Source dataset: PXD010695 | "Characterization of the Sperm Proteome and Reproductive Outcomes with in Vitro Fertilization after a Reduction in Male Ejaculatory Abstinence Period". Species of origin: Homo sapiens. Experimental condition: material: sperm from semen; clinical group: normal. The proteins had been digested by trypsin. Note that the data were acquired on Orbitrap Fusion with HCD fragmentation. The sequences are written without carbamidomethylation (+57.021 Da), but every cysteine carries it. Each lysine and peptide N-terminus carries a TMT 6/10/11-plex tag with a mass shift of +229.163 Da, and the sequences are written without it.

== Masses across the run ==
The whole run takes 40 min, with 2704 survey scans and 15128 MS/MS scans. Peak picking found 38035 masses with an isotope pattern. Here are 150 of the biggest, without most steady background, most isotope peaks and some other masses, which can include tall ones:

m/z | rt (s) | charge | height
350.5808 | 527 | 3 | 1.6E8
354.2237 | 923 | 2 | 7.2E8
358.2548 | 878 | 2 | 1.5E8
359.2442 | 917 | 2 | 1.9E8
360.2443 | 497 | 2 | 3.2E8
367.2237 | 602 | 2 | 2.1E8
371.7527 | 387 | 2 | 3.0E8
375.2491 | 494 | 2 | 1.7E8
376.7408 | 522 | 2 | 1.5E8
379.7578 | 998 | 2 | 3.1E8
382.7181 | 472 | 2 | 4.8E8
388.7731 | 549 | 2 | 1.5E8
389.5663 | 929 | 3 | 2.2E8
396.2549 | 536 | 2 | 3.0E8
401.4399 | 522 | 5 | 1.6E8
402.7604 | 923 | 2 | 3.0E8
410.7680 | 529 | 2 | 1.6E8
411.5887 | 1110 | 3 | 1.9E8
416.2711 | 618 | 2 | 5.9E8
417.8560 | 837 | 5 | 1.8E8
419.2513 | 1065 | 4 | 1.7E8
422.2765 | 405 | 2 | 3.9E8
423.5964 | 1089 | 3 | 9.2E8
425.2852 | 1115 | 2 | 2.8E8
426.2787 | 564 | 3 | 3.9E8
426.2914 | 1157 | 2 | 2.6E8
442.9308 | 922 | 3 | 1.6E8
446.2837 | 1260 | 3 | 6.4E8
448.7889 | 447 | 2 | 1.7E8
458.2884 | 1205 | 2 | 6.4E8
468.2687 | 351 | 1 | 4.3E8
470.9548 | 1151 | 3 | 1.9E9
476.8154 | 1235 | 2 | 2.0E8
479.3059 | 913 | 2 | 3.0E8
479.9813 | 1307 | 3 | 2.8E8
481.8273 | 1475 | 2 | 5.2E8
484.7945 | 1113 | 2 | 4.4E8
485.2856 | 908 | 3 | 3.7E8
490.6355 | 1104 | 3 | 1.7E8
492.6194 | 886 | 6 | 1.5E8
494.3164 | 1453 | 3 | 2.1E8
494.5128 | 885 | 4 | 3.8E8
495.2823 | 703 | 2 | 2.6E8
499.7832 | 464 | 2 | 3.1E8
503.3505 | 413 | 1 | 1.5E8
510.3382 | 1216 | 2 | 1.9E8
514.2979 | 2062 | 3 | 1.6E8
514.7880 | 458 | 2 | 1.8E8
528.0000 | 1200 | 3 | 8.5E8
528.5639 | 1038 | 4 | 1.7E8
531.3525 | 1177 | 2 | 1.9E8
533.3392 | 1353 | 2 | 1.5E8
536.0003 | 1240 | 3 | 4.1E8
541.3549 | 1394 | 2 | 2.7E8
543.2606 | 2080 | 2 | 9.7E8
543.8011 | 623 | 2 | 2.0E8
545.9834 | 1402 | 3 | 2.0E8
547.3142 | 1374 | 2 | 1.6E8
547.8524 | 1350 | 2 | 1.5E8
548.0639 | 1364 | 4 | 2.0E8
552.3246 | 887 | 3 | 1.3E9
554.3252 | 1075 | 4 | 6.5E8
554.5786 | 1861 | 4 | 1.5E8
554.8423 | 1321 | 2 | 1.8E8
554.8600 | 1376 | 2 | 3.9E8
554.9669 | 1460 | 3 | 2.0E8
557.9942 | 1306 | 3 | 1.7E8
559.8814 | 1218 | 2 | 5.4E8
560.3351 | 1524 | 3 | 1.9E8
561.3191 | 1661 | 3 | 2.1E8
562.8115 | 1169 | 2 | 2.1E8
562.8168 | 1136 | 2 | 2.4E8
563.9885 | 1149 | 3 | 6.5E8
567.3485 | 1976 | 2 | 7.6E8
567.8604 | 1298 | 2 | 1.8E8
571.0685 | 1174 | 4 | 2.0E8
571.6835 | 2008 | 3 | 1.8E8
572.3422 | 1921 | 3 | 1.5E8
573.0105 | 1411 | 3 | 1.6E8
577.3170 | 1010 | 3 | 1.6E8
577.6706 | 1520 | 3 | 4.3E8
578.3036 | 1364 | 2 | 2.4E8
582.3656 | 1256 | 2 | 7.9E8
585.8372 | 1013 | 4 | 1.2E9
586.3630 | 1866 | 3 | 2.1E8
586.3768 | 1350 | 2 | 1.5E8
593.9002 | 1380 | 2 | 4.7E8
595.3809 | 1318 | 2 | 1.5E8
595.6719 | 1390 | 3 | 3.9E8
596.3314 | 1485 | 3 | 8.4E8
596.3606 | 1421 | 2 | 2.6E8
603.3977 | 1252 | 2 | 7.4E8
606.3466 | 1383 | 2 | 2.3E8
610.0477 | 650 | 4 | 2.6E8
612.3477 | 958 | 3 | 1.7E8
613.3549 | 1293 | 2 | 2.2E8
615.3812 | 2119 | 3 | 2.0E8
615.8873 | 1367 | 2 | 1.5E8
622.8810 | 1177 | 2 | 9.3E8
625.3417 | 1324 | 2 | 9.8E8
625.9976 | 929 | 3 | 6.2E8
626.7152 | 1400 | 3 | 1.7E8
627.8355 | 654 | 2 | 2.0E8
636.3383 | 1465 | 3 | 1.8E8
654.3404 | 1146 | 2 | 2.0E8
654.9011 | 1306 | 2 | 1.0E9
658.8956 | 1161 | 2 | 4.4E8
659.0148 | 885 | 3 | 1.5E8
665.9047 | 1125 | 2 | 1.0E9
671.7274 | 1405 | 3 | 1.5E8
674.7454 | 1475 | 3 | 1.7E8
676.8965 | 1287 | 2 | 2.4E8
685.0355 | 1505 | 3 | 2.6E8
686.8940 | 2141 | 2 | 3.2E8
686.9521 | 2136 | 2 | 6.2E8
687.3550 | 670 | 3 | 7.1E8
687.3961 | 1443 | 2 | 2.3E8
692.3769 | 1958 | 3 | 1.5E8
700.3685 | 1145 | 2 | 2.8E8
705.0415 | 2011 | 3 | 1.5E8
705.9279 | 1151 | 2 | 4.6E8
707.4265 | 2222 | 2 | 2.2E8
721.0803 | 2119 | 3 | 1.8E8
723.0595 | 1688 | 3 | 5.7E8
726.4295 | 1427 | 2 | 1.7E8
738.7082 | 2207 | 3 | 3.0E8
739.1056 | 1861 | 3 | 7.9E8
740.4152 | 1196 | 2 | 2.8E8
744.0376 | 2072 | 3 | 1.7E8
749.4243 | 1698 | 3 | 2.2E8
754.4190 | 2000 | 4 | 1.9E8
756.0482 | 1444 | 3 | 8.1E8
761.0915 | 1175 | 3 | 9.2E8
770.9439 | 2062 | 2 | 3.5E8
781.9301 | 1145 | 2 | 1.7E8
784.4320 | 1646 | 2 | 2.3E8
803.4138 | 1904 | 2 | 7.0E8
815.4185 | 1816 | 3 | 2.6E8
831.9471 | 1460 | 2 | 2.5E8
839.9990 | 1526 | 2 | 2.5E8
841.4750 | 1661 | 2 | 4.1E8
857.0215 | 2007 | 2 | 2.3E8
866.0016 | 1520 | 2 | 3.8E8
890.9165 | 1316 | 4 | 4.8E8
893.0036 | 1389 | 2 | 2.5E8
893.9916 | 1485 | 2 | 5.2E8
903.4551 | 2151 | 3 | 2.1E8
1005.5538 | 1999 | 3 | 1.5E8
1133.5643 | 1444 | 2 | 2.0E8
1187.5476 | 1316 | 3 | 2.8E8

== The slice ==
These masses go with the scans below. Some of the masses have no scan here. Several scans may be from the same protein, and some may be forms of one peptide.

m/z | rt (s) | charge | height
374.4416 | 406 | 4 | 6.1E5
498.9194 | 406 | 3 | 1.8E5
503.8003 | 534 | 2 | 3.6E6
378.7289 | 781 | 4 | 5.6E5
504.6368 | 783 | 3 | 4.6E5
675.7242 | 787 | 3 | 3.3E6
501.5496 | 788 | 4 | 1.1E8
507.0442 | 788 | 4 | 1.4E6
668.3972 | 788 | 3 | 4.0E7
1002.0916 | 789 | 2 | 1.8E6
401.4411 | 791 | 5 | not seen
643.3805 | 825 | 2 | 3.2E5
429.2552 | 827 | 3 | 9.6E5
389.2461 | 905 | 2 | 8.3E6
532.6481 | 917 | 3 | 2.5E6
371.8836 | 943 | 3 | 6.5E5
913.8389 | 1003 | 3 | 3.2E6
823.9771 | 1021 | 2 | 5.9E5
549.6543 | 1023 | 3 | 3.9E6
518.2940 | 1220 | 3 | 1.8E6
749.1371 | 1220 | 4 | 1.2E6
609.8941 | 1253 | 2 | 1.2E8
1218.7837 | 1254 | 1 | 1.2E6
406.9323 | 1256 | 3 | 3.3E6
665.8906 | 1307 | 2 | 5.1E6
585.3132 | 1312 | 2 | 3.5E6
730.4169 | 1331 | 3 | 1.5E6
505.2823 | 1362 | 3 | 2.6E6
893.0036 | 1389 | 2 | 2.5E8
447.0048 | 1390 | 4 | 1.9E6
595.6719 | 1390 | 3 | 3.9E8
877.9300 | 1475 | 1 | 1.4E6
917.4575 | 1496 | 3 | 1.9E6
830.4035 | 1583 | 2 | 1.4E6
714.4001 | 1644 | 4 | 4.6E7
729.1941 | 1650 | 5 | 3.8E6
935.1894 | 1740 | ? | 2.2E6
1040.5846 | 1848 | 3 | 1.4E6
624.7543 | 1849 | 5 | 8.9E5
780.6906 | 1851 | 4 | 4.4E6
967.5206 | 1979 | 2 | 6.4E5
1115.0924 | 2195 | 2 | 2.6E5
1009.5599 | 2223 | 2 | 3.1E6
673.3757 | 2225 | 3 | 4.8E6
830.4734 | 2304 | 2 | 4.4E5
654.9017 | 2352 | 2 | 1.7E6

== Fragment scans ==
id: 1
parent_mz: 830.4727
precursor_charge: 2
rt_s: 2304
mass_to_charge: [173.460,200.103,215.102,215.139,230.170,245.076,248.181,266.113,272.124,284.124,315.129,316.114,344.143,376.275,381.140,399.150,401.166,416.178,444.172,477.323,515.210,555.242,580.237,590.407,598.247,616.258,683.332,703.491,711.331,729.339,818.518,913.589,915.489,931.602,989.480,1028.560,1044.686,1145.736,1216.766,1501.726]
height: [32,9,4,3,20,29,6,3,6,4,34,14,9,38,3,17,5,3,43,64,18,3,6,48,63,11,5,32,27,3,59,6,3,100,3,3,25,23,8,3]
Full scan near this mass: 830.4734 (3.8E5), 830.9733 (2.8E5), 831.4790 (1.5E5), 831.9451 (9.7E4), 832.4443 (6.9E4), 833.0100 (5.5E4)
Possible sequences: no peptide assigned

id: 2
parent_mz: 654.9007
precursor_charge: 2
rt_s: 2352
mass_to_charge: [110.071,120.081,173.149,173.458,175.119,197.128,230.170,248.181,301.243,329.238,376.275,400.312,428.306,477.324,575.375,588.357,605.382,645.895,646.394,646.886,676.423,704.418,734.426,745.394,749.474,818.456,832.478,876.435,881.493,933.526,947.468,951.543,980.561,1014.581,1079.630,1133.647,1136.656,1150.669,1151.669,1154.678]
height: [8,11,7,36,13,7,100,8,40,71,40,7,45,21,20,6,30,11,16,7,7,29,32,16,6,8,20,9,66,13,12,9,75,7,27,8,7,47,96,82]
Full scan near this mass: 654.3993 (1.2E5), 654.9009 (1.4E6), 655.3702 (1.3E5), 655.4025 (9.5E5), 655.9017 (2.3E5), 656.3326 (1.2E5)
Possible sequences:
1. VVFEQTK | 0.99
Source protein: Triosephosphate isomerase (TPI1, P60174)
Fragment ions:
m/z 120.08: immonium F
m/z 230.17: tag ion
m/z 301.24: a1
m/z 329.24: b1
m/z 376.28: y1
m/z 400.31: a2
m/z 428.31: b2
m/z 477.32: y2
m/z 575.38: b3
m/z 588.36: y3-NH3
m/z 605.38: y3
m/z 645.90: parent-H2O^2+
m/z 646.39: parent-H2O^2+ isotope
m/z 676.42: a4
m/z 704.42: b4
m/z 734.43: y4
m/z 832.48: b5
m/z 881.49: y5
m/z 933.53: b6
m/z 980.56: y6

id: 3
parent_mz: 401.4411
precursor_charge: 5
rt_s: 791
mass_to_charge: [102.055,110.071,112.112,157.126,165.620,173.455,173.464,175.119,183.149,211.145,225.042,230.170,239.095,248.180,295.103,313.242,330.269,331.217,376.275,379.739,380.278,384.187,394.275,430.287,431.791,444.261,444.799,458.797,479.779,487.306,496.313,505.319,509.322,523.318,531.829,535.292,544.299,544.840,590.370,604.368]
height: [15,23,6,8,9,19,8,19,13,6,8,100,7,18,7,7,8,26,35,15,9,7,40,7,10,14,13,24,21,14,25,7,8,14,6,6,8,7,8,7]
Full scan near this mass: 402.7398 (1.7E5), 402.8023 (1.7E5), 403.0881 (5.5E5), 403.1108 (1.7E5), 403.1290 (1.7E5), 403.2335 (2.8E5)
Possible sequences:
1. TVKEEAEKPER | 0.99
Source protein: Glucosidase 2 subunit beta (PRKCSH, P14314)
Fragment ions:
m/z 102.06: immonium E
m/z 175.12: y1
m/z 230.17: tag ion
m/z 331.22: b1
m/z 379.74: y4^2+
m/z 384.19: y3-NH3
m/z 394.28: b3^2+
m/z 430.29: b2
m/z 444.26: y5^2+
m/z 458.80: b4^2+
m/z 479.78: y6^2+
m/z 523.32: b5^2+
m/z 535.29: y7-H2O^2+
m/z 544.30: y7^2+

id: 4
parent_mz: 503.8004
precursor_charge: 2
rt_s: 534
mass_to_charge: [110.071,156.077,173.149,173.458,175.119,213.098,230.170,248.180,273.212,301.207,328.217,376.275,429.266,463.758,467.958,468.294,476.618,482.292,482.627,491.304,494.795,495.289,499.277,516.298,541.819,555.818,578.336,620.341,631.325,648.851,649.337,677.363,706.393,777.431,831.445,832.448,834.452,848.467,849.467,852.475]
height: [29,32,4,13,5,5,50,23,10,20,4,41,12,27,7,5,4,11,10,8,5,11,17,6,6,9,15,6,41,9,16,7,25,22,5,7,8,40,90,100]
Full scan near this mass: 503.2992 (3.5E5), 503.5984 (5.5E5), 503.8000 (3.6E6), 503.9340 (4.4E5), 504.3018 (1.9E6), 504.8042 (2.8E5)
Possible sequences: no confident match

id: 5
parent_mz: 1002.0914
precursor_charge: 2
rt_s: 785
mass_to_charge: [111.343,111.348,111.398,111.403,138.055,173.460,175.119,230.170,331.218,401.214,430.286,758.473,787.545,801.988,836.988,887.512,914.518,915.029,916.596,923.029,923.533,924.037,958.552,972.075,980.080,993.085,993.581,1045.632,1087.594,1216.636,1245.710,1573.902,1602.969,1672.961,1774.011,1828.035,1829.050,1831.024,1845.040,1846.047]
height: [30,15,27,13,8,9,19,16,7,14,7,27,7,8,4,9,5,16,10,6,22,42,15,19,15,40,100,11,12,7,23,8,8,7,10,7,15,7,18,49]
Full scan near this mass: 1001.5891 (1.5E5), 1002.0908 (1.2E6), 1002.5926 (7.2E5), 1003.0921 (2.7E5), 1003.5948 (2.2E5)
Same neutral mass as scan 3, in a different charge state and at about the same time. The peaks in common include scan 3's b1, b2 and y1.
Possible sequences:
1. TVKEEAEKPER | 0.99
Source protein: Glucosidase 2 subunit beta (PRKCSH, P14314)
Fragment ions:
m/z 175.12: y1
m/z 230.17: tag ion
m/z 331.22: b1
m/z 401.21: y3
m/z 430.29: b2
m/z 758.47: y4
m/z 787.55: b3
m/z 801.99: b8^2+
m/z 836.99: y10^2+
m/z 887.51: y5
m/z 915.03: b10^2+
m/z 916.60: b4
m/z 958.55: y6
m/z 993.09: parent-H2O^2+
m/z 993.58: parent-NH3^2+
m/z 1045.63: b5
m/z 1087.59: y7
m/z 1216.64: y8
m/z 1245.71: b7
m/z 1573.90: y9
m/z 1602.97: b8
m/z 1672.96: y10
m/z 1829.05: b10

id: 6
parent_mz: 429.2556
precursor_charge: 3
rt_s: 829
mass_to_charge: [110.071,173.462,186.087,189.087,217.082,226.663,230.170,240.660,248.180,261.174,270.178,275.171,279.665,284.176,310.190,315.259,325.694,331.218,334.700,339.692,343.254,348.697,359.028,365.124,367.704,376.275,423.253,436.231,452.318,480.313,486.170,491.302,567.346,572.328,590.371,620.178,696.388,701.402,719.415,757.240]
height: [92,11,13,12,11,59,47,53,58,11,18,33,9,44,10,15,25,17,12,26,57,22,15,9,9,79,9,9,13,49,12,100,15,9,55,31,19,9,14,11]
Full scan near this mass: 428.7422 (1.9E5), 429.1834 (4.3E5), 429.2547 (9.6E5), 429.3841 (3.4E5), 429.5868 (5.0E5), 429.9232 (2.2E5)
Possible sequences:
1. LHSEVDK | 0.99
Source protein: Phosphatidylinositol 3,4,5-trisphosphate 5-phosphatase 2 (INPPL1, O15357)
Fragment ions:
m/z 110.07: immonium H
m/z 189.09: internal SE-CO
m/z 217.08: internal SE
m/z 230.17: tag ion
m/z 240.66: b2^2+
m/z 275.17: b3-H2O^2+
m/z 284.18: b3^2+
m/z 315.26: a1
m/z 339.69: b4-H2O^2+
m/z 343.25: b1
m/z 348.70: b4^2+
m/z 376.28: y1
m/z 423.25: parent-H2O^3+
m/z 452.32: a2
m/z 480.31: b2
m/z 491.30: y2
m/z 567.35: b3
m/z 590.37: y3
m/z 696.39: b4
m/z 701.40: y4-H2O
m/z 719.42: y4

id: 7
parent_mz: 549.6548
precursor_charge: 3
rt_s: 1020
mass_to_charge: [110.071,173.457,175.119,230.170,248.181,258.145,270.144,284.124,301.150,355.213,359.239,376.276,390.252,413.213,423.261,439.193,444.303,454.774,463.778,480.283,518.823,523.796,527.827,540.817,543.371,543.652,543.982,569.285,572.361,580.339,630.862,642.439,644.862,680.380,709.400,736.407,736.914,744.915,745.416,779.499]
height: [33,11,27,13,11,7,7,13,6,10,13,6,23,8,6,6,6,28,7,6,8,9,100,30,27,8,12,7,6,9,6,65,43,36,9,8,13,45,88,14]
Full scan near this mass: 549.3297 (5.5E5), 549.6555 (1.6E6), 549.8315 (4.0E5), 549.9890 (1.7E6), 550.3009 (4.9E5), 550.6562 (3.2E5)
Possible sequences:
1. EKENSLEAIR | 0.99
Source protein: CAP-Gly domain-containing linker protein 1 (CLIP1, P30622)
Fragment ions:
m/z 175.12: y1
m/z 230.17: tag ion
m/z 359.24: y3
m/z 423.26: b3^2+
m/z 480.28: b4^2+
m/z 523.80: b5^2+
m/z 543.65: parent-H2O^3+
m/z 543.98: parent-NH3^3+
m/z 580.34: b6^2+
m/z 644.86: b7^2+
m/z 680.38: b8^2+
m/z 736.91: b9^2+

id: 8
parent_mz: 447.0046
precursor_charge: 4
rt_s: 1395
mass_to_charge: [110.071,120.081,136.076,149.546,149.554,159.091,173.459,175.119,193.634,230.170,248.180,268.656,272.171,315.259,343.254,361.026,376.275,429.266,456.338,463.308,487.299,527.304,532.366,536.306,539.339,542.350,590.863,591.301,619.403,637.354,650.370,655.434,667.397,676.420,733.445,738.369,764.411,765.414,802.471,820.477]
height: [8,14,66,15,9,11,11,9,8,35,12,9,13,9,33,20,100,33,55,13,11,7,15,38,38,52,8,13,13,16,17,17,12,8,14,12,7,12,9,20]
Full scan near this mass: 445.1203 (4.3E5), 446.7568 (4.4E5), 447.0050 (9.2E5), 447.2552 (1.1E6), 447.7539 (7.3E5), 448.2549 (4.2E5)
Possible sequences:
1. IIYGGSVTGATCK | 0.99
Source protein: Triosephosphate isomerase (TPI1, P60174)
Fragment ions:
m/z 136.08: immonium Y
m/z 230.17: tag ion
m/z 268.66: y2^2+
m/z 315.26: a1
m/z 343.25: b1
m/z 376.28: y1
m/z 456.34: b2
m/z 536.31: y2
m/z 619.40: b3
m/z 637.35: y3
m/z 676.42: b4
m/z 733.45: b5
m/z 765.41: y5
m/z 802.47: b6-H2O
m/z 820.48: b6

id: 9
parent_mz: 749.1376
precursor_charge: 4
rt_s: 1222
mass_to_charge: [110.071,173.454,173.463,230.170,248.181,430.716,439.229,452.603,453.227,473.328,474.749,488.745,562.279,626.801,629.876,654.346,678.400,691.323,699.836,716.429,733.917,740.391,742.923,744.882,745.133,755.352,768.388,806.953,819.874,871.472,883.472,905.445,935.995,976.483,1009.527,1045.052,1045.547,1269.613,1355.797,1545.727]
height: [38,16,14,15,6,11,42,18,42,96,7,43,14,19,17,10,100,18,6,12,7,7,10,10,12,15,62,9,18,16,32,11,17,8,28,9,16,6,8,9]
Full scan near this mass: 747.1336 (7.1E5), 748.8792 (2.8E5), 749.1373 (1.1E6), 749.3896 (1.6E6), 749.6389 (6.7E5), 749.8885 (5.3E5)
Possible sequences:
1. FYNNHAFEEQEPPEKSDPK | 0.99
Source protein: Sperm surface protein Sp17 (SPA17, Q15506)
Fragment ions:
m/z 110.07: immonium H
m/z 230.17: tag ion
m/z 452.60: y8^3+
m/z 453.23: b5^2+
m/z 473.33: y2
m/z 488.75: b6^2+
m/z 562.28: b7^2+
m/z 626.80: b8^2+
m/z 629.88: y7^2+
m/z 654.35: b3
m/z 678.40: y8^2+
m/z 691.32: b9^2+
m/z 733.92: y9-H2O^2+
m/z 740.39: a4
m/z 742.92: y9^2+
m/z 744.88: parent-NH3^4+
m/z 745.13: parent-NH3^4+ isotope
m/z 755.35: b10^2+
m/z 768.39: b4
m/z 806.95: y10^2+
m/z 819.87: b11^2+
m/z 871.47: y11^2+
m/z 883.47: internal PPEKSD
m/z 905.45: b5
m/z 936.00: y12^2+
m/z 976.48: b6
m/z 1009.53: y13^2+
m/z 1045.05: y14^2+
m/z 1045.55: y14^2+ isotope
m/z 1355.80: y8

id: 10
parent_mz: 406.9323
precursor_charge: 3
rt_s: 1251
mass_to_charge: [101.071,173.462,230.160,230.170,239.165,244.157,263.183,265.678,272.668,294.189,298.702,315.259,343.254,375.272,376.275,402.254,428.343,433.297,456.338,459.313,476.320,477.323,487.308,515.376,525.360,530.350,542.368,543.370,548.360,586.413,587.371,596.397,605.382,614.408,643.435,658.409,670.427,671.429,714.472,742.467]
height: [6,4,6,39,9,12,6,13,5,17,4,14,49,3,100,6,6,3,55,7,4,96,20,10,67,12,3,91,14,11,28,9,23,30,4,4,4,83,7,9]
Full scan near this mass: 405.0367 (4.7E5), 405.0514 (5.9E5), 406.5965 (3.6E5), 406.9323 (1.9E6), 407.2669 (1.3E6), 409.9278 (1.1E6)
Possible sequences:
1. LLSAGATK | 0.99
Source protein: Ribose-phosphate pyrophosphokinase 2 (PRPS2, P11908)
Fragment ions:
m/z 230.16: y2-H2O^2+
m/z 230.17: tag ion
m/z 239.17: y2^2+
m/z 265.68: y3-H2O^2+
m/z 294.19: y4-H2O^2+
m/z 315.26: a1
m/z 343.25: b1
m/z 376.28: y1
m/z 428.34: a2
m/z 456.34: b2
m/z 459.31: y2-H2O
m/z 477.32: y2
m/z 515.38: a3
m/z 525.36: b3-H2O
m/z 530.35: y3-H2O
m/z 543.37: b3
m/z 548.36: y3
m/z 586.41: a4
m/z 587.37: y4-H2O
m/z 596.40: b4-H2O
m/z 605.38: y4
m/z 614.41: b4
m/z 643.44: a5
m/z 658.41: y5-H2O
m/z 671.43: b5
m/z 714.47: a6
m/z 742.47: b6

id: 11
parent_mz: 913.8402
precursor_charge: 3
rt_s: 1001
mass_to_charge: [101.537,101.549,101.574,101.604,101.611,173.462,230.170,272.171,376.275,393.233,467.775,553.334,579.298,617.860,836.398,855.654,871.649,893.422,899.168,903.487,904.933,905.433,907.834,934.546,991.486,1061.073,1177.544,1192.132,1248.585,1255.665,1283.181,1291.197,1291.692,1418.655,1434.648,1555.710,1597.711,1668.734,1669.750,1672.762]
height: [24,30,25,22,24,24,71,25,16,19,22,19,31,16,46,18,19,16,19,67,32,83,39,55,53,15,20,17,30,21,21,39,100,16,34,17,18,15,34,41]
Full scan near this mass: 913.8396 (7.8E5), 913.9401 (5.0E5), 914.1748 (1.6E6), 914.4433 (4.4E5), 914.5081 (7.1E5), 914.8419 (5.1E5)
Possible sequences:
1. MKTN(deam)SLQNEEKEENK | 0.70
Source protein: Sperm surface protein Sp17 (SPA17, Q15506), if the peptide is right
Fragment ions:
m/z 230.17: tag ion
m/z 376.28: y1
m/z 467.78: b4^2+
m/z 553.33: y5^2+
m/z 617.86: y6^2+
m/z 903.49: y11^2+
m/z 907.83: parent-H2O^3+
m/z 934.55: b4
m/z 1061.07: b12^2+

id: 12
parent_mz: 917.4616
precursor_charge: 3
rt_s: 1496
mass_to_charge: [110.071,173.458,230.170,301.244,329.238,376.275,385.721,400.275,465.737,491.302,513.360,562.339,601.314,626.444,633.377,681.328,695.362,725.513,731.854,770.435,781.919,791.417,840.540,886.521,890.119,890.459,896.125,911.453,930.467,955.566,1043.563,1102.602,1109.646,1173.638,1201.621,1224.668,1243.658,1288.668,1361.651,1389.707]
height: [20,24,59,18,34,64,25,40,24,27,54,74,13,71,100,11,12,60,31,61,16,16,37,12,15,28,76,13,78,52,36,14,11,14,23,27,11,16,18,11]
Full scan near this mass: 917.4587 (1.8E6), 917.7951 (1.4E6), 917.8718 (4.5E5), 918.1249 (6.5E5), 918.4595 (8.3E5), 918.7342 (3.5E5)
Possible sequences:
1. VAILVDDM(ox)ADTCGTICHAADK | 0.99
Source protein: Ribose-phosphate pyrophosphokinase 2 (PRPS2, P11908) (or a close relative)
Fragment ions:
m/z 110.07: immonium H
m/z 230.17: tag ion
m/z 301.24: a1
m/z 329.24: b1
m/z 376.28: y1
m/z 385.72: y5^2+
m/z 400.28: b2
m/z 465.74: y6^2+
m/z 491.30: y2
m/z 513.36: b3
m/z 562.34: y3
m/z 601.31: y9^2+
m/z 626.44: b4
m/z 633.38: y4
m/z 681.33: y10^2+
m/z 725.51: b5
m/z 731.85: y11^2+
m/z 770.44: y5
m/z 840.54: b6
m/z 896.13: parent-CH4SO^3+
m/z 911.45: parent-H2O^3+
m/z 930.47: y6
m/z 955.57: b7
m/z 1102.60: b8
m/z 1109.65: b9-CH4SO
m/z 1173.64: b9
m/z 1201.62: y9
m/z 1224.67: b10-CH4SO
m/z 1288.67: b10
m/z 1361.65: y10
m/z 1389.71: b11

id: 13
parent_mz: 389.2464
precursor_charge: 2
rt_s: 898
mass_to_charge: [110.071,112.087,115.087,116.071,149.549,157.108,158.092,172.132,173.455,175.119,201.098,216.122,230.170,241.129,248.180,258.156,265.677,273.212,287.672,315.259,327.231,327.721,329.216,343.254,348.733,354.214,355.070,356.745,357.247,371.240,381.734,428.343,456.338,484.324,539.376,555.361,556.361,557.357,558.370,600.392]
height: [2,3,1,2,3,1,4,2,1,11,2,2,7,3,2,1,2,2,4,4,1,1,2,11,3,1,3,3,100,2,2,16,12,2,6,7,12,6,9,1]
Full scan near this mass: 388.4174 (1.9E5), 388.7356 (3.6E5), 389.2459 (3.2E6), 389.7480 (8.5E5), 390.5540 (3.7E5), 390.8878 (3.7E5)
Possible sequences: no reliable match

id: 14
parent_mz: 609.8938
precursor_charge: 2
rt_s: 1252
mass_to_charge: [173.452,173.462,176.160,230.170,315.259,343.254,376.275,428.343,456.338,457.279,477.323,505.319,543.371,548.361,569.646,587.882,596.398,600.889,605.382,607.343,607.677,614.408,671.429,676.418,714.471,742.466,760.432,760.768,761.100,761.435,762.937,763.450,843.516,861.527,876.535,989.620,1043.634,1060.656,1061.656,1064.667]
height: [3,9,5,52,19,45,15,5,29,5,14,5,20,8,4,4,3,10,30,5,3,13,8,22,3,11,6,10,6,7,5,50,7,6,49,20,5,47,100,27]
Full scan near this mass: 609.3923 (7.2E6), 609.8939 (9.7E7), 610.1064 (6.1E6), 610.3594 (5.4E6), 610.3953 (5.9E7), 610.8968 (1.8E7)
Same neutral mass as scan 10, in a different charge state and at about the same time. Shared peaks include scan 10's b3, b4, b5, b6, y1, y2, y3 and y4.
Possible sequences:
1. LLSAGATK | 0.99
Source protein: Ribose-phosphate pyrophosphokinase 2 (PRPS2, P11908)
Fragment ions:
m/z 230.17: tag ion
m/z 315.26: a1
m/z 343.25: b1
m/z 376.28: y1
m/z 428.34: a2
m/z 456.34: b2
m/z 477.32: y2
m/z 543.37: b3
m/z 548.36: y3
m/z 596.40: b4-H2O
m/z 600.89: parent-H2O^2+
m/z 605.38: y4
m/z 614.41: b4
m/z 671.43: b5
m/z 676.42: y5
m/z 714.47: a6
m/z 742.47: b6
m/z 763.45: y6
m/z 843.52: b7
m/z 876.54: y7

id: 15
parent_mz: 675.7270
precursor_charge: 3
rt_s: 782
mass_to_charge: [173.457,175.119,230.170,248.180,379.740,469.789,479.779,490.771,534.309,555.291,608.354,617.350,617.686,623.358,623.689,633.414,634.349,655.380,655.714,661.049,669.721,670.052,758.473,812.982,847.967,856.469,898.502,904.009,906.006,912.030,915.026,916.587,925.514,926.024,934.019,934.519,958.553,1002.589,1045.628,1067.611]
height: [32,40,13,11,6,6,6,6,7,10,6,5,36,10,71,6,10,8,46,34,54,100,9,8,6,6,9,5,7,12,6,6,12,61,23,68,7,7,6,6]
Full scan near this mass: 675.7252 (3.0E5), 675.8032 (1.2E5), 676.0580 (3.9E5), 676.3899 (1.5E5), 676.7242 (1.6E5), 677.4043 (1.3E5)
Compared with scan 3, this peptide measures about 21.99 Da heavier. Shared peaks include that scan's y1, y4^2+ and y6^2+. Shifted by that mass, divided by the ion's charge: that scan's b5^2+ to 534.31, y7^2+ to 555.29.
Possible sequences:
1. TVKEEAEKPER and a sodium ion in place of a proton (+21.982 Da), position not fixed by the fragments | 0.90
Source protein: Glucosidase 2 subunit beta (PRKCSH, P14314)
Fragment ions:
m/z 175.12: y1
m/z 230.17: tag ion
m/z 379.74: y4^2+
m/z 479.78: y6^2+
m/z 534.31: b5^2+
m/z 555.29: y7^2+
m/z 634.35: b7^2+
m/z 669.72: parent-H2O^3+
m/z 670.05: parent-NH3^3+
m/z 758.47: y4
m/z 812.98: b8^2+
m/z 916.59: b4
m/z 926.02: b10^2+
m/z 958.55: y6
m/z 1067.61: b5

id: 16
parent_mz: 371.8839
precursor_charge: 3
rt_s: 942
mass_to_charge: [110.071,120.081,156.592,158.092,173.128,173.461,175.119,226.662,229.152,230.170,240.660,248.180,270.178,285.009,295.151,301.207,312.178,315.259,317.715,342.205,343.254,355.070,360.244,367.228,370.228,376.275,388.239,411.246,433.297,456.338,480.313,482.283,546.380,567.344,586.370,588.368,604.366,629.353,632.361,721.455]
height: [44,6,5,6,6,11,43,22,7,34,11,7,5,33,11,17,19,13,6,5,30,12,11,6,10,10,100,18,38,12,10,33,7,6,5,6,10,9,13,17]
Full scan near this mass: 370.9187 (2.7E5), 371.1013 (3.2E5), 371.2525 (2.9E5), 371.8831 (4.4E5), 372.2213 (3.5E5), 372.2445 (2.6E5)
Possible sequences:
1. ASPFAVHR | 0.99
Source protein: von Willebrand factor A domain-containing protein 5B2 (VWA5B2, Q8N398)
Fragment ions:
m/z 110.07: immonium H
m/z 120.08: immonium F
m/z 156.59: y2^2+
m/z 158.09: y1-NH3
m/z 175.12: y1
m/z 230.17: tag ion
m/z 295.15: y2-NH3
m/z 301.21: b1
m/z 312.18: y2
m/z 360.24: a2
m/z 370.23: b2-H2O
m/z 388.24: b2
m/z 411.25: y3
m/z 482.28: y4
m/z 604.37: a4
m/z 629.35: y5
m/z 632.36: b4

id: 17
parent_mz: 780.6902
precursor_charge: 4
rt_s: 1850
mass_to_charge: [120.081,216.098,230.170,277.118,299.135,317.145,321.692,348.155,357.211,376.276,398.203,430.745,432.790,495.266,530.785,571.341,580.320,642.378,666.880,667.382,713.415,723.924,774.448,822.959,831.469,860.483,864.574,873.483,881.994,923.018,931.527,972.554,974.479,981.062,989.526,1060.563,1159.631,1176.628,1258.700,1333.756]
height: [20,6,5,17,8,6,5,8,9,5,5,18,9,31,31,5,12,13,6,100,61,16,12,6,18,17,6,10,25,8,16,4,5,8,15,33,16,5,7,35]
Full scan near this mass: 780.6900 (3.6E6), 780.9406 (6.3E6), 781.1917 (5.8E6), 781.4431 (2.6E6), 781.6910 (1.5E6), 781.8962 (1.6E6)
Possible sequences:
1. INNAAFEAVVVTNTIPQEDKMK | 0.99
Source protein: Ribose-phosphate pyrophosphokinase 2 (PRPS2, P11908)
Fragment ions:
m/z 120.08: immonium F
m/z 216.10: internal TN
m/z 230.17: tag ion
m/z 277.12: internal FE
m/z 299.14: internal TNT-H2O
m/z 317.15: internal TNT
m/z 348.16: internal AFE
m/z 376.28: y1
m/z 432.79: y3^2+
m/z 571.34: b3
m/z 642.38: b4
m/z 667.38: y7^2+
m/z 713.42: b5
m/z 723.92: y8^2+
m/z 774.45: y9^2+
m/z 822.96: y10-NH3^2+
m/z 831.47: y10^2+
m/z 860.48: b6
m/z 864.57: y3
m/z 873.48: y11-NH3^2+
m/z 881.99: y11^2+
m/z 923.02: y12-NH3^2+
m/z 931.53: y12^2+
m/z 972.55: y13-NH3^2+
m/z 981.06: y13^2+
m/z 989.53: b7
m/z 1060.56: b8
m/z 1159.63: b9
m/z 1258.70: b10
m/z 1333.76: y7

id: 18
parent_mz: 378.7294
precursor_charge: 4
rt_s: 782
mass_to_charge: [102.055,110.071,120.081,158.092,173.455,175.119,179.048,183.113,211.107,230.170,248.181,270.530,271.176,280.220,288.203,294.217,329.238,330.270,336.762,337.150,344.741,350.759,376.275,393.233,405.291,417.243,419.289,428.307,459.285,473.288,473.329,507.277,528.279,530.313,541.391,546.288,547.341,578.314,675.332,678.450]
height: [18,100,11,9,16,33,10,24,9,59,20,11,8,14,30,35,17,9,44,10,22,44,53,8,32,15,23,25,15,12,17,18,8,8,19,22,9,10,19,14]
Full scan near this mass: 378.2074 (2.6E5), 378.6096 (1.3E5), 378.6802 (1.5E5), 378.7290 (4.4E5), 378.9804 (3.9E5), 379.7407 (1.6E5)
Possible sequences:
1. KLHEEELR | 0.99
Source protein: Peripherin (PRPH, P41219)
Fragment ions:
m/z 102.06: immonium E
m/z 110.07: immonium H
m/z 158.09: y1-NH3
m/z 175.12: y1
m/z 230.17: tag ion
m/z 271.18: y2-NH3
m/z 288.20: y2
m/z 294.22: b1^2+
m/z 350.76: b2^2+
m/z 417.24: y3
m/z 419.29: b3^2+
m/z 528.28: y4-H2O
m/z 546.29: y4
m/z 675.33: y5

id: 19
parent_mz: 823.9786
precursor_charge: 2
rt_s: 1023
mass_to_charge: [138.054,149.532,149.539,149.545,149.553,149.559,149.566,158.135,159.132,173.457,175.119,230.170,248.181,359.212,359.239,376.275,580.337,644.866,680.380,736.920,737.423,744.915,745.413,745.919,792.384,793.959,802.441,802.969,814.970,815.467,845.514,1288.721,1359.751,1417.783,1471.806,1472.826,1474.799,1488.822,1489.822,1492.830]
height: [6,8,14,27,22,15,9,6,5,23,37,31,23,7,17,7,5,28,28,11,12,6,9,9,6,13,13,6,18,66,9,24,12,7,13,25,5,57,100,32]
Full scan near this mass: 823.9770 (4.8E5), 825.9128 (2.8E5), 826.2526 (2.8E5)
Same neutral mass as scan 7, at another charge and at about the same time. Shared peaks include scan 7's b6^2+, b7^2+, b8^2+, b9^2+, y1 and y3.
Possible sequences:
1. EKENSLEAIR | 0.99
Source protein: CAP-Gly domain-containing linker protein 1 (CLIP1, P30622)
Fragment ions:
m/z 175.12: y1
m/z 230.17: tag ion
m/z 359.21: b1
m/z 359.24: y3
m/z 580.34: b6^2+
m/z 644.87: b7^2+
m/z 680.38: b8^2+
m/z 736.92: b9^2+
m/z 737.42: b9^2+ isotope
m/z 802.44: y7
m/z 814.97: parent-H2O^2+
m/z 815.47: parent-NH3^2+
m/z 845.51: b3
m/z 1288.72: b7
m/z 1359.75: b8
m/z 1472.83: b9

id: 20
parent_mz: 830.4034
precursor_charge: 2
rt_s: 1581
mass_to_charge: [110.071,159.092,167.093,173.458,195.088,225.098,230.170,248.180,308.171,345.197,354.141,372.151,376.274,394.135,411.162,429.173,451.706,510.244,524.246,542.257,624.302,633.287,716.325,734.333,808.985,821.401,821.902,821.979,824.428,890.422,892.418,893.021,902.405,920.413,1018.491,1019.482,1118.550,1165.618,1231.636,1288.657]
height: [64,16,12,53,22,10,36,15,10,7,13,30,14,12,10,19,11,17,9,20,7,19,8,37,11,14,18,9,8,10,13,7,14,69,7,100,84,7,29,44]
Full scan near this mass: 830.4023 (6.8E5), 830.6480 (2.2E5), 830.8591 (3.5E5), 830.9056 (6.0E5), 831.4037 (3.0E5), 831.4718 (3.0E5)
Possible sequences:
1. DCGATWVVLGHSE | 0.99
Source protein: Triosephosphate isomerase (TPI1, P60174)
Fragment ions:
m/z 110.07: immonium H
m/z 159.09: immonium W
m/z 167.09: internal GH-CO
m/z 195.09: internal GH
m/z 225.10: internal HS
m/z 230.17: tag ion
m/z 308.17: internal LGH
m/z 345.20: b1
m/z 354.14: y3-H2O
m/z 372.15: y3
m/z 411.16: y4-H2O
m/z 429.17: y4
m/z 524.25: y5-H2O
m/z 542.26: y5
m/z 633.29: b4
m/z 716.33: b5-H2O
m/z 734.33: b5
m/z 821.40: parent-H2O^2+
m/z 821.90: parent-H2O^2+ isotope
m/z 892.42: a6
m/z 902.41: b6-H2O
m/z 920.41: b6
m/z 1019.48: b7
m/z 1118.55: b8
m/z 1231.64: b9
m/z 1288.66: b10

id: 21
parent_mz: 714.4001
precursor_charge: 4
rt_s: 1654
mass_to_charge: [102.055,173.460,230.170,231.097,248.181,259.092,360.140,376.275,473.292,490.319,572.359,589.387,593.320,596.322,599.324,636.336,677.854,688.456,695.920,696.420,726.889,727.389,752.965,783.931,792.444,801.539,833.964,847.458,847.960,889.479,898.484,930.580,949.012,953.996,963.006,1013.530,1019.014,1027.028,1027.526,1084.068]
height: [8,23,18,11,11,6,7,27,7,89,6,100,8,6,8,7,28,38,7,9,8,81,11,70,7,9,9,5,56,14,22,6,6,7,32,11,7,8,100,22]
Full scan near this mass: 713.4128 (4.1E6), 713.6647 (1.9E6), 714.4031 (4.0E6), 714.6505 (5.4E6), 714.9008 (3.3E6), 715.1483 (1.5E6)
Possible sequences: no peptide assigned

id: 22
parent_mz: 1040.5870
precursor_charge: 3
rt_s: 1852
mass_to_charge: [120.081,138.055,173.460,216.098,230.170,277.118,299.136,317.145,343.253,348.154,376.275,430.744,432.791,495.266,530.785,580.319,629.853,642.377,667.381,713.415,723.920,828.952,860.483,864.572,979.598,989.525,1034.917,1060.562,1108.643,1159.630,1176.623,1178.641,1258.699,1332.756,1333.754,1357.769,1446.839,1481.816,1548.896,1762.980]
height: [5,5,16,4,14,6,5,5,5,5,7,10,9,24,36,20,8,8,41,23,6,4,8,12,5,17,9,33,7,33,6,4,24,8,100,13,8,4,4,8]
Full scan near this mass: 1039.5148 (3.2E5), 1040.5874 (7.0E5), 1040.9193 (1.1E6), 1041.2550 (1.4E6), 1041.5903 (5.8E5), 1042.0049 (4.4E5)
Same neutral mass as scan 17, in a different charge state and at about the same time. Recurring here: scan 17's b9, b10, y1, y3, y3^2+, y7, y7^2+ and y8^2+.
Possible sequences:
1. INNAAFEAVVVTNTIPQEDKMK | 0.99
Source protein: Ribose-phosphate pyrophosphokinase 2 (PRPS2, P11908)
Fragment ions:
m/z 120.08: immonium F
m/z 216.10: internal TN
m/z 230.17: tag ion
m/z 277.12: internal FE
m/z 299.14: internal TNT-H2O
m/z 317.15: internal TNT
m/z 343.25: b1
m/z 348.15: internal AFE
m/z 376.28: y1
m/z 432.79: y3^2+
m/z 642.38: b4
m/z 667.38: y7^2+
m/z 713.42: b5
m/z 723.92: y8^2+
m/z 860.48: b6
m/z 864.57: y3
m/z 979.60: y4
m/z 989.53: b7
m/z 1034.92: parent-NH3^3+
m/z 1060.56: b8
m/z 1108.64: y5
m/z 1159.63: b9
m/z 1258.70: b10
m/z 1333.75: y7
m/z 1357.77: b11
m/z 1446.84: y8
m/z 1762.98: y11

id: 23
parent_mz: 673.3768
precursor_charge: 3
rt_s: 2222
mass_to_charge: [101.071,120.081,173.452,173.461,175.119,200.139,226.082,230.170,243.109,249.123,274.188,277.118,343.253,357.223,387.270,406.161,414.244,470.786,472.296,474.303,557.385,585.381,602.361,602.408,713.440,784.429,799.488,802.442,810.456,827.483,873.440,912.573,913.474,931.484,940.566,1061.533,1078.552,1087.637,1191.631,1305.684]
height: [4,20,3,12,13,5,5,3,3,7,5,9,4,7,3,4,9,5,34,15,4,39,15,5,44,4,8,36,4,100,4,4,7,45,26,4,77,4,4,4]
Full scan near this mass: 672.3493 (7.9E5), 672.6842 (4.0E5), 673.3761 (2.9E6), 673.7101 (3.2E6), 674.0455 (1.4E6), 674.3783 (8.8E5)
Possible sequences:
1. IEIQNIFEEAQSLVR | 0.99
Source protein: BAG family molecular chaperone regulator 5 (BAG5, Q9UL15)
Fragment ions:
m/z 101.07: immonium Q
m/z 120.08: immonium F
m/z 175.12: y1
m/z 230.17: tag ion
m/z 243.11: internal QN
m/z 249.12: internal FE-CO
m/z 274.19: y2
m/z 277.12: internal FE
m/z 343.25: b1
m/z 387.27: y3
m/z 406.16: internal FEE
m/z 472.30: b2
m/z 474.30: y4
m/z 557.39: a3
m/z 585.38: b3
m/z 602.36: y5
m/z 713.44: b4
m/z 784.43: y7-H2O
m/z 799.49: a5
m/z 802.44: y7
m/z 810.46: b5-NH3
m/z 827.48: b5
m/z 912.57: a6
m/z 913.47: y8-H2O
m/z 931.48: y8
m/z 940.57: b6
m/z 1061.53: y9-NH3
m/z 1078.55: y9
m/z 1087.64: b7
m/z 1191.63: y10
m/z 1305.68: y11

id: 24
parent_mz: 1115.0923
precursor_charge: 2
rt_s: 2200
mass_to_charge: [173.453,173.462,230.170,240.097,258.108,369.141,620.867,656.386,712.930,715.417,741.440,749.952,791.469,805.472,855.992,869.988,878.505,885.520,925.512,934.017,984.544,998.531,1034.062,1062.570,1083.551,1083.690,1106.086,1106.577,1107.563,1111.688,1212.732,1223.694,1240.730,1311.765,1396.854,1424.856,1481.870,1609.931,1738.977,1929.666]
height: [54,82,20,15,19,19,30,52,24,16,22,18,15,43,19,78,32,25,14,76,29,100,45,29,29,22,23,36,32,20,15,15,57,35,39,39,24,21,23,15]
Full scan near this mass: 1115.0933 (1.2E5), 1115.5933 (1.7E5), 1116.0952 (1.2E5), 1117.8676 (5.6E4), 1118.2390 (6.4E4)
Possible sequences:
1. RTPMGLLLEALGQEQEAGS | 0.99
Source protein: PRA1 family protein 2 (PRAF2, O60831)
Fragment ions:
m/z 230.17: tag ion
m/z 240.10: internal QE-H2O
m/z 258.11: internal QE
m/z 620.87: b9^2+
m/z 656.39: b10^2+
m/z 712.93: b11^2+
m/z 715.42: b4
m/z 741.44: b12^2+
m/z 805.47: b13^2+
m/z 869.99: b14^2+
m/z 885.52: b6
m/z 925.51: b15-NH3^2+
m/z 934.02: b15^2+
m/z 998.53: b16^2+
m/z 1034.06: b17^2+
m/z 1062.57: b18^2+
m/z 1083.69: a8
m/z 1106.09: parent-H2O^2+
m/z 1106.58: parent-NH3^2+
m/z 1111.69: b8
m/z 1212.73: a9
m/z 1223.69: b9-NH3
m/z 1240.73: b9
m/z 1311.77: b10
m/z 1396.85: a11
m/z 1424.86: b11
m/z 1481.87: b12
m/z 1609.93: b13
m/z 1738.98: b14

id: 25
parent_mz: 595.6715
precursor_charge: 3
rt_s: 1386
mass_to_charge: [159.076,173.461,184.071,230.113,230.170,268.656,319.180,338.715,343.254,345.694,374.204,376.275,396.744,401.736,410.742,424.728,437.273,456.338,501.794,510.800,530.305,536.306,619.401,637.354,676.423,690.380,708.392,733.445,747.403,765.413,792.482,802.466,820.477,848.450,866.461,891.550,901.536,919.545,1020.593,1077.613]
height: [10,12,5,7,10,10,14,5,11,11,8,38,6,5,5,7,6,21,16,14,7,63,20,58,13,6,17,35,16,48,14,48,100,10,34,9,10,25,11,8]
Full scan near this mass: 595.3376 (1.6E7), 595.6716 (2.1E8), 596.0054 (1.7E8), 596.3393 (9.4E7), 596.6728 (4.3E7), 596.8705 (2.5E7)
The same neutral mass as scan 8, in a different charge state and at about the same time. Shared peaks include scan 8's b4, b5, b6, y1, y2, y2^2+, y3 and y5.
Possible sequences:
1. IIYGGSVTGATCK | 0.99
Source protein: Triosephosphate isomerase (TPI1, P60174)
Fragment ions:
m/z 159.08: internal TG
m/z 230.11: internal TGA
m/z 230.17: tag ion
m/z 268.66: y2^2+
m/z 319.18: y3^2+
m/z 343.25: b1
m/z 345.69: y4-H2O^2+
m/z 374.20: y5-H2O^2+
m/z 376.28: y1
m/z 424.73: y6-H2O^2+
m/z 456.34: b2
m/z 536.31: y2
m/z 619.40: b3
m/z 637.35: y3
m/z 676.42: b4
m/z 690.38: y4-H2O
m/z 708.39: y4
m/z 733.45: b5
m/z 747.40: y5-H2O
m/z 765.41: y5
m/z 792.48: a6
m/z 802.47: b6-H2O
m/z 820.48: b6
m/z 848.45: y6-H2O
m/z 866.46: y6
m/z 891.55: a7
m/z 901.54: b7-H2O
m/z 919.55: b7
m/z 1020.59: b8
m/z 1077.61: b9

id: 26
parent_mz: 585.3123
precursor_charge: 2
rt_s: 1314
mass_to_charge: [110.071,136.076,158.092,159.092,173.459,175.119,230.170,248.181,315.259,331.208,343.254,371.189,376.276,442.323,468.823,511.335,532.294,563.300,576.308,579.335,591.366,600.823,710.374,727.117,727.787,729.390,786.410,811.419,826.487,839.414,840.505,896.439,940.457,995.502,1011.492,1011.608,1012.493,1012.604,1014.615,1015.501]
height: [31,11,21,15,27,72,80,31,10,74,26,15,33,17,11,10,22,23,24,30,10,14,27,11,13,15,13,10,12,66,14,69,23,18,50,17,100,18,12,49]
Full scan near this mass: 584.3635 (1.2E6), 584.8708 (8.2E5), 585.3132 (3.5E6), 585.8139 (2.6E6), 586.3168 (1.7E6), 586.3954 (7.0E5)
Possible sequences:
1. TFTMEGVR | 0.98
Source protein: Kinesin-like protein KIF3A (KIF3A, Q9Y496)
Fragment ions:
m/z 158.09: y1-NH3
m/z 175.12: y1
m/z 230.17: tag ion
m/z 331.21: y3
m/z 576.31: parent-H2O^2+
m/z 579.34: b3
m/z 710.37: b4
m/z 811.42: a5
m/z 839.41: b5
m/z 896.44: b6
m/z 995.50: b7

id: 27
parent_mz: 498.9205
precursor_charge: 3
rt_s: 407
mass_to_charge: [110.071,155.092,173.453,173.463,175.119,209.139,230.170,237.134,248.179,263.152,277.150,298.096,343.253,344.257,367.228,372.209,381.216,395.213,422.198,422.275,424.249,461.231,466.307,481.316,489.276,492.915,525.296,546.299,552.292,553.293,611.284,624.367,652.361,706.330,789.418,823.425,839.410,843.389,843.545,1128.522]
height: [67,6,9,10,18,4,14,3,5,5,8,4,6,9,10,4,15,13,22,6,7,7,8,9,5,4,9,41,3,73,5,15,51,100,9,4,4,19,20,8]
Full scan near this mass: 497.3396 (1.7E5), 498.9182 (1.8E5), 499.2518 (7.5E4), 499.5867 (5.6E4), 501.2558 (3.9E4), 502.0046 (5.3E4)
Possible sequences:
1. HGEVHCGTNVR | 0.99
Source protein: Protein-arginine deiminase type-4 (PADI4, Q9UM07)
Fragment ions:
m/z 110.07: immonium H
m/z 175.12: y1
m/z 209.14: internal VH-CO
m/z 230.17: tag ion
m/z 237.13: internal VH
m/z 277.15: b3^2+
m/z 298.10: internal HC
m/z 367.23: b1
m/z 395.21: b5^2+
m/z 422.20: y7^2+
m/z 424.25: b2
m/z 489.28: y4
m/z 492.92: parent-H2O^3+
m/z 525.30: a3
m/z 546.30: y5
m/z 553.29: b3
m/z 611.28: b9^2+
m/z 624.37: a4
m/z 652.36: b4
m/z 706.33: y6
m/z 789.42: b5
m/z 843.39: y7
m/z 1128.52: y10

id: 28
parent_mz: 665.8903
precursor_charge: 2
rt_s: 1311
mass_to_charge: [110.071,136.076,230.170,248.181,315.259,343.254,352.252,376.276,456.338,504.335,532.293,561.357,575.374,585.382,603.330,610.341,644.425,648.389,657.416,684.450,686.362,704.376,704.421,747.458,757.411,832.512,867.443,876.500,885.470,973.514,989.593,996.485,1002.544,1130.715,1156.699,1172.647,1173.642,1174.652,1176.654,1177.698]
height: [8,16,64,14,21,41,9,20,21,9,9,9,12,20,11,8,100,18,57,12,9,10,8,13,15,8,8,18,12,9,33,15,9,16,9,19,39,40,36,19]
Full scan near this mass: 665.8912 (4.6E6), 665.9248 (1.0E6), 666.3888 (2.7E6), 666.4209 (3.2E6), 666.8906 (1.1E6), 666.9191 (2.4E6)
Possible sequences:
1. VVFEQTK with a sodium ion in place of a proton (+21.982 Da) (unlocalised) | 0.35
Source protein: Triosephosphate isomerase (TPI1, P60174), if the peptide is right
Fragment ions:
m/z 230.17: tag ion
m/z 376.28: y1
m/z 575.37: b3
m/z 885.47: y5-H2O
m/z 1002.54: y6

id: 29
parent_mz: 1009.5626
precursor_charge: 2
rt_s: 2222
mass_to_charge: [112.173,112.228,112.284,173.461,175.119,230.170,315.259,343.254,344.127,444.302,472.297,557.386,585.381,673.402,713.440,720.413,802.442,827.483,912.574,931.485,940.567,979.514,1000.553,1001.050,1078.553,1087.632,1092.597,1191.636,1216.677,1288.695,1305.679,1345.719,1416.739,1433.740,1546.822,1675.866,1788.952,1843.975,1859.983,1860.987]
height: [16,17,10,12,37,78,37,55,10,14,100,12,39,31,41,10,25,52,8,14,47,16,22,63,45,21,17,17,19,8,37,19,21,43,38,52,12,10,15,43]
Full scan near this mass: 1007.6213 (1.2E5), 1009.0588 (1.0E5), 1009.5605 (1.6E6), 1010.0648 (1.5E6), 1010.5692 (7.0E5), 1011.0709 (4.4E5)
Same neutral mass as scan 23, in a different charge state and at about the same time. The peaks in common include scan 23's b6, b7, y1, y7, y8, y9, y10 and y11.
Possible sequences:
1. IEIQNIFEEAQSLVR | 0.99
Source protein: BAG family molecular chaperone regulator 5 (BAG5, Q9UL15)
Fragment ions:
m/z 175.12: y1
m/z 230.17: tag ion
m/z 315.26: a1
m/z 343.25: b1
m/z 444.30: a2
m/z 472.30: b2
m/z 557.39: a3
m/z 585.38: b3
m/z 673.40: y6
m/z 713.44: b4
m/z 802.44: y7
m/z 827.48: b5
m/z 912.57: a6
m/z 931.49: y8
m/z 940.57: b6
m/z 1000.55: parent-H2O^2+
m/z 1001.05: parent-NH3^2+
m/z 1078.55: y9
m/z 1087.63: b7
m/z 1191.64: y10
m/z 1216.68: b8
m/z 1305.68: y11
m/z 1345.72: b9
m/z 1433.74: y12
m/z 1546.82: y13
m/z 1675.87: y14

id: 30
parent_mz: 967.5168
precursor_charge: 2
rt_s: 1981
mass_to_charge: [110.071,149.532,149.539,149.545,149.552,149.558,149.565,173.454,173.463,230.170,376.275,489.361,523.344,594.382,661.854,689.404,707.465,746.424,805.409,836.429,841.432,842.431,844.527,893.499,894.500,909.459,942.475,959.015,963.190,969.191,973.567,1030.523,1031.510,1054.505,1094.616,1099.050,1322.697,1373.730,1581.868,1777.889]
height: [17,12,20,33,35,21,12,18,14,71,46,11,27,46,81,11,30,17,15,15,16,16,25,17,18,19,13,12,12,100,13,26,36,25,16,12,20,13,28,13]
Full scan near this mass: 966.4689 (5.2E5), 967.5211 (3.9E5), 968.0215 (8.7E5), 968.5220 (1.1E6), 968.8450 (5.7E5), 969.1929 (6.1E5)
Possible sequences:
1. TFTFDTVFGPESK | 0.90
Source protein: Kinesin-like protein KIF3A (KIF3A, Q9Y496)
Fragment ions:
m/z 230.17: tag ion
m/z 376.28: y1
m/z 689.40: y4
m/z 746.42: y5
m/z 841.43: b5
m/z 842.43: b5 isotope
m/z 893.50: y6
m/z 894.50: y6 isotope
m/z 942.48: b6

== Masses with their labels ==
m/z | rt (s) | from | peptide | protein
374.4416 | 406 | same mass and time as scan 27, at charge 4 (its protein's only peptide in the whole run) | HGEVHCGTNVR | PADI4 (rests on one peptide)
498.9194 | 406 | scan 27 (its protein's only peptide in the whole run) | HGEVHCGTNVR | PADI4 (rests on one peptide)
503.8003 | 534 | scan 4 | no label | -
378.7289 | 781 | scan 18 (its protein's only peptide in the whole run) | KLHEEELR | PRPH (rests on one peptide)
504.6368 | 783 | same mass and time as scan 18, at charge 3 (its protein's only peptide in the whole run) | KLHEEELR | PRPH (rests on one peptide)
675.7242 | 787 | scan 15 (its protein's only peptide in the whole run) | TVKEEAEKPER and a sodium ion in place of a proton (+21.982 Da), position not fixed by the fragments | PRKCSH (rests on one peptide)
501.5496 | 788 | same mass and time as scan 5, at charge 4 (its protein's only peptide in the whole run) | TVKEEAEKPER | PRKCSH (rests on one peptide)
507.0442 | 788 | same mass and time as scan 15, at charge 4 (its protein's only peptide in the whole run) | TVKEEAEKPER plus a sodium ion in place of a proton (+21.982 Da), site not determined | PRKCSH (rests on one peptide)
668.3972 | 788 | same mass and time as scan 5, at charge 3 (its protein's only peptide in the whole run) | TVKEEAEKPER | PRKCSH (rests on one peptide)
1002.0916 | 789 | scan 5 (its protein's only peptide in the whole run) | TVKEEAEKPER | PRKCSH (rests on one peptide)
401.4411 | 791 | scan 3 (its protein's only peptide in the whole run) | TVKEEAEKPER | PRKCSH (rests on one peptide)
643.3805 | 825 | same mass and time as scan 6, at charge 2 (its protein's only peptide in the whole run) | LHSEVDK | INPPL1 (rests on one peptide)
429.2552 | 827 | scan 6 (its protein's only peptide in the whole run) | LHSEVDK | INPPL1 (rests on one peptide)
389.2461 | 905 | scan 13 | no label | -
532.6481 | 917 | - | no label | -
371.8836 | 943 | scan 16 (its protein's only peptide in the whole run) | ASPFAVHR | VWA5B2 (rests on one peptide)
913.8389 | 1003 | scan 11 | MKTN(deam)SLQNEEKEENK (uncertain) | SPA17, if the peptide is right
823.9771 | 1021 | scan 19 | EKENSLEAIR | CLIP1
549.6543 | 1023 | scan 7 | EKENSLEAIR | CLIP1
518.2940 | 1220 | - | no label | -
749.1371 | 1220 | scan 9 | FYNNHAFEEQEPPEKSDPK | SPA17
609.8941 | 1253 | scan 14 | LLSAGATK | PRPS2
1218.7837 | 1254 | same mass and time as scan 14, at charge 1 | LLSAGATK | PRPS2
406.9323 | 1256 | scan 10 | LLSAGATK | PRPS2
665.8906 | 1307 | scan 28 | VVFEQTK with a sodium ion in place of a proton (+21.982 Da) (unlocalised) (only a guess) | TPI1, if the peptide is right
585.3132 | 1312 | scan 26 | TFTMEGVR | KIF3A
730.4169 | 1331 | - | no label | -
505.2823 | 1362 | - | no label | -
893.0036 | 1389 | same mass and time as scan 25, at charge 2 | IIYGGSVTGATCK | TPI1
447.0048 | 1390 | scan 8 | IIYGGSVTGATCK | TPI1
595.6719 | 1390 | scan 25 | IIYGGSVTGATCK | TPI1
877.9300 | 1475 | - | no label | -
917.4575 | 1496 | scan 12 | VAILVDDM(ox)ADTCGTICHAADK | PRPS2 (or a close relative)
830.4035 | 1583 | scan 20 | DCGATWVVLGHSE | TPI1
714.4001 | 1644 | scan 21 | no label | -
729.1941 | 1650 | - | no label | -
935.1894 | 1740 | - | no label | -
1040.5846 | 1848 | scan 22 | INNAAFEAVVVTNTIPQEDKMK | PRPS2
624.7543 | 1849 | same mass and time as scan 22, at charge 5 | INNAAFEAVVVTNTIPQEDKMK | PRPS2
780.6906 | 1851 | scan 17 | INNAAFEAVVVTNTIPQEDKMK | PRPS2
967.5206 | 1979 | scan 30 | TFTFDTVFGPESK | KIF3A
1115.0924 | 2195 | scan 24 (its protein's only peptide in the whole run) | RTPMGLLLEALGQEQEAGS | PRAF2 (rests on one peptide)
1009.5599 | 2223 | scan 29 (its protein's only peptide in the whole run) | IEIQNIFEEAQSLVR | BAG5 (rests on one peptide)
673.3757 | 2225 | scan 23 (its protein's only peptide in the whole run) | IEIQNIFEEAQSLVR | BAG5 (rests on one peptide)
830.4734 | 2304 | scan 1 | no label | -
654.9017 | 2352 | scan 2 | VVFEQTK | TPI1

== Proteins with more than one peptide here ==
- Scans 2, 8, 20 and 25: 3 peptides of Triosephosphate isomerase (TPI1, P60174). These scans cover residues 86-98, 143-149 and 207-219 of its 249 residues. Scan 28 may belong here too.
- Scans 10, 12, 14, 17 and 22: 3 peptides of Ribose-phosphate pyrophosphokinase 2 (PRPS2, P11908). These scans cover residues 215-243 and 261-282 of its 318 residues. 1 of the peptides could also come from a close relative.
- Scans 26 and 30: 2 peptides of Kinesin-like protein KIF3A (KIF3A, Q9Y496). These scans cover residues 60-72 and 107-114 of its 699 residues.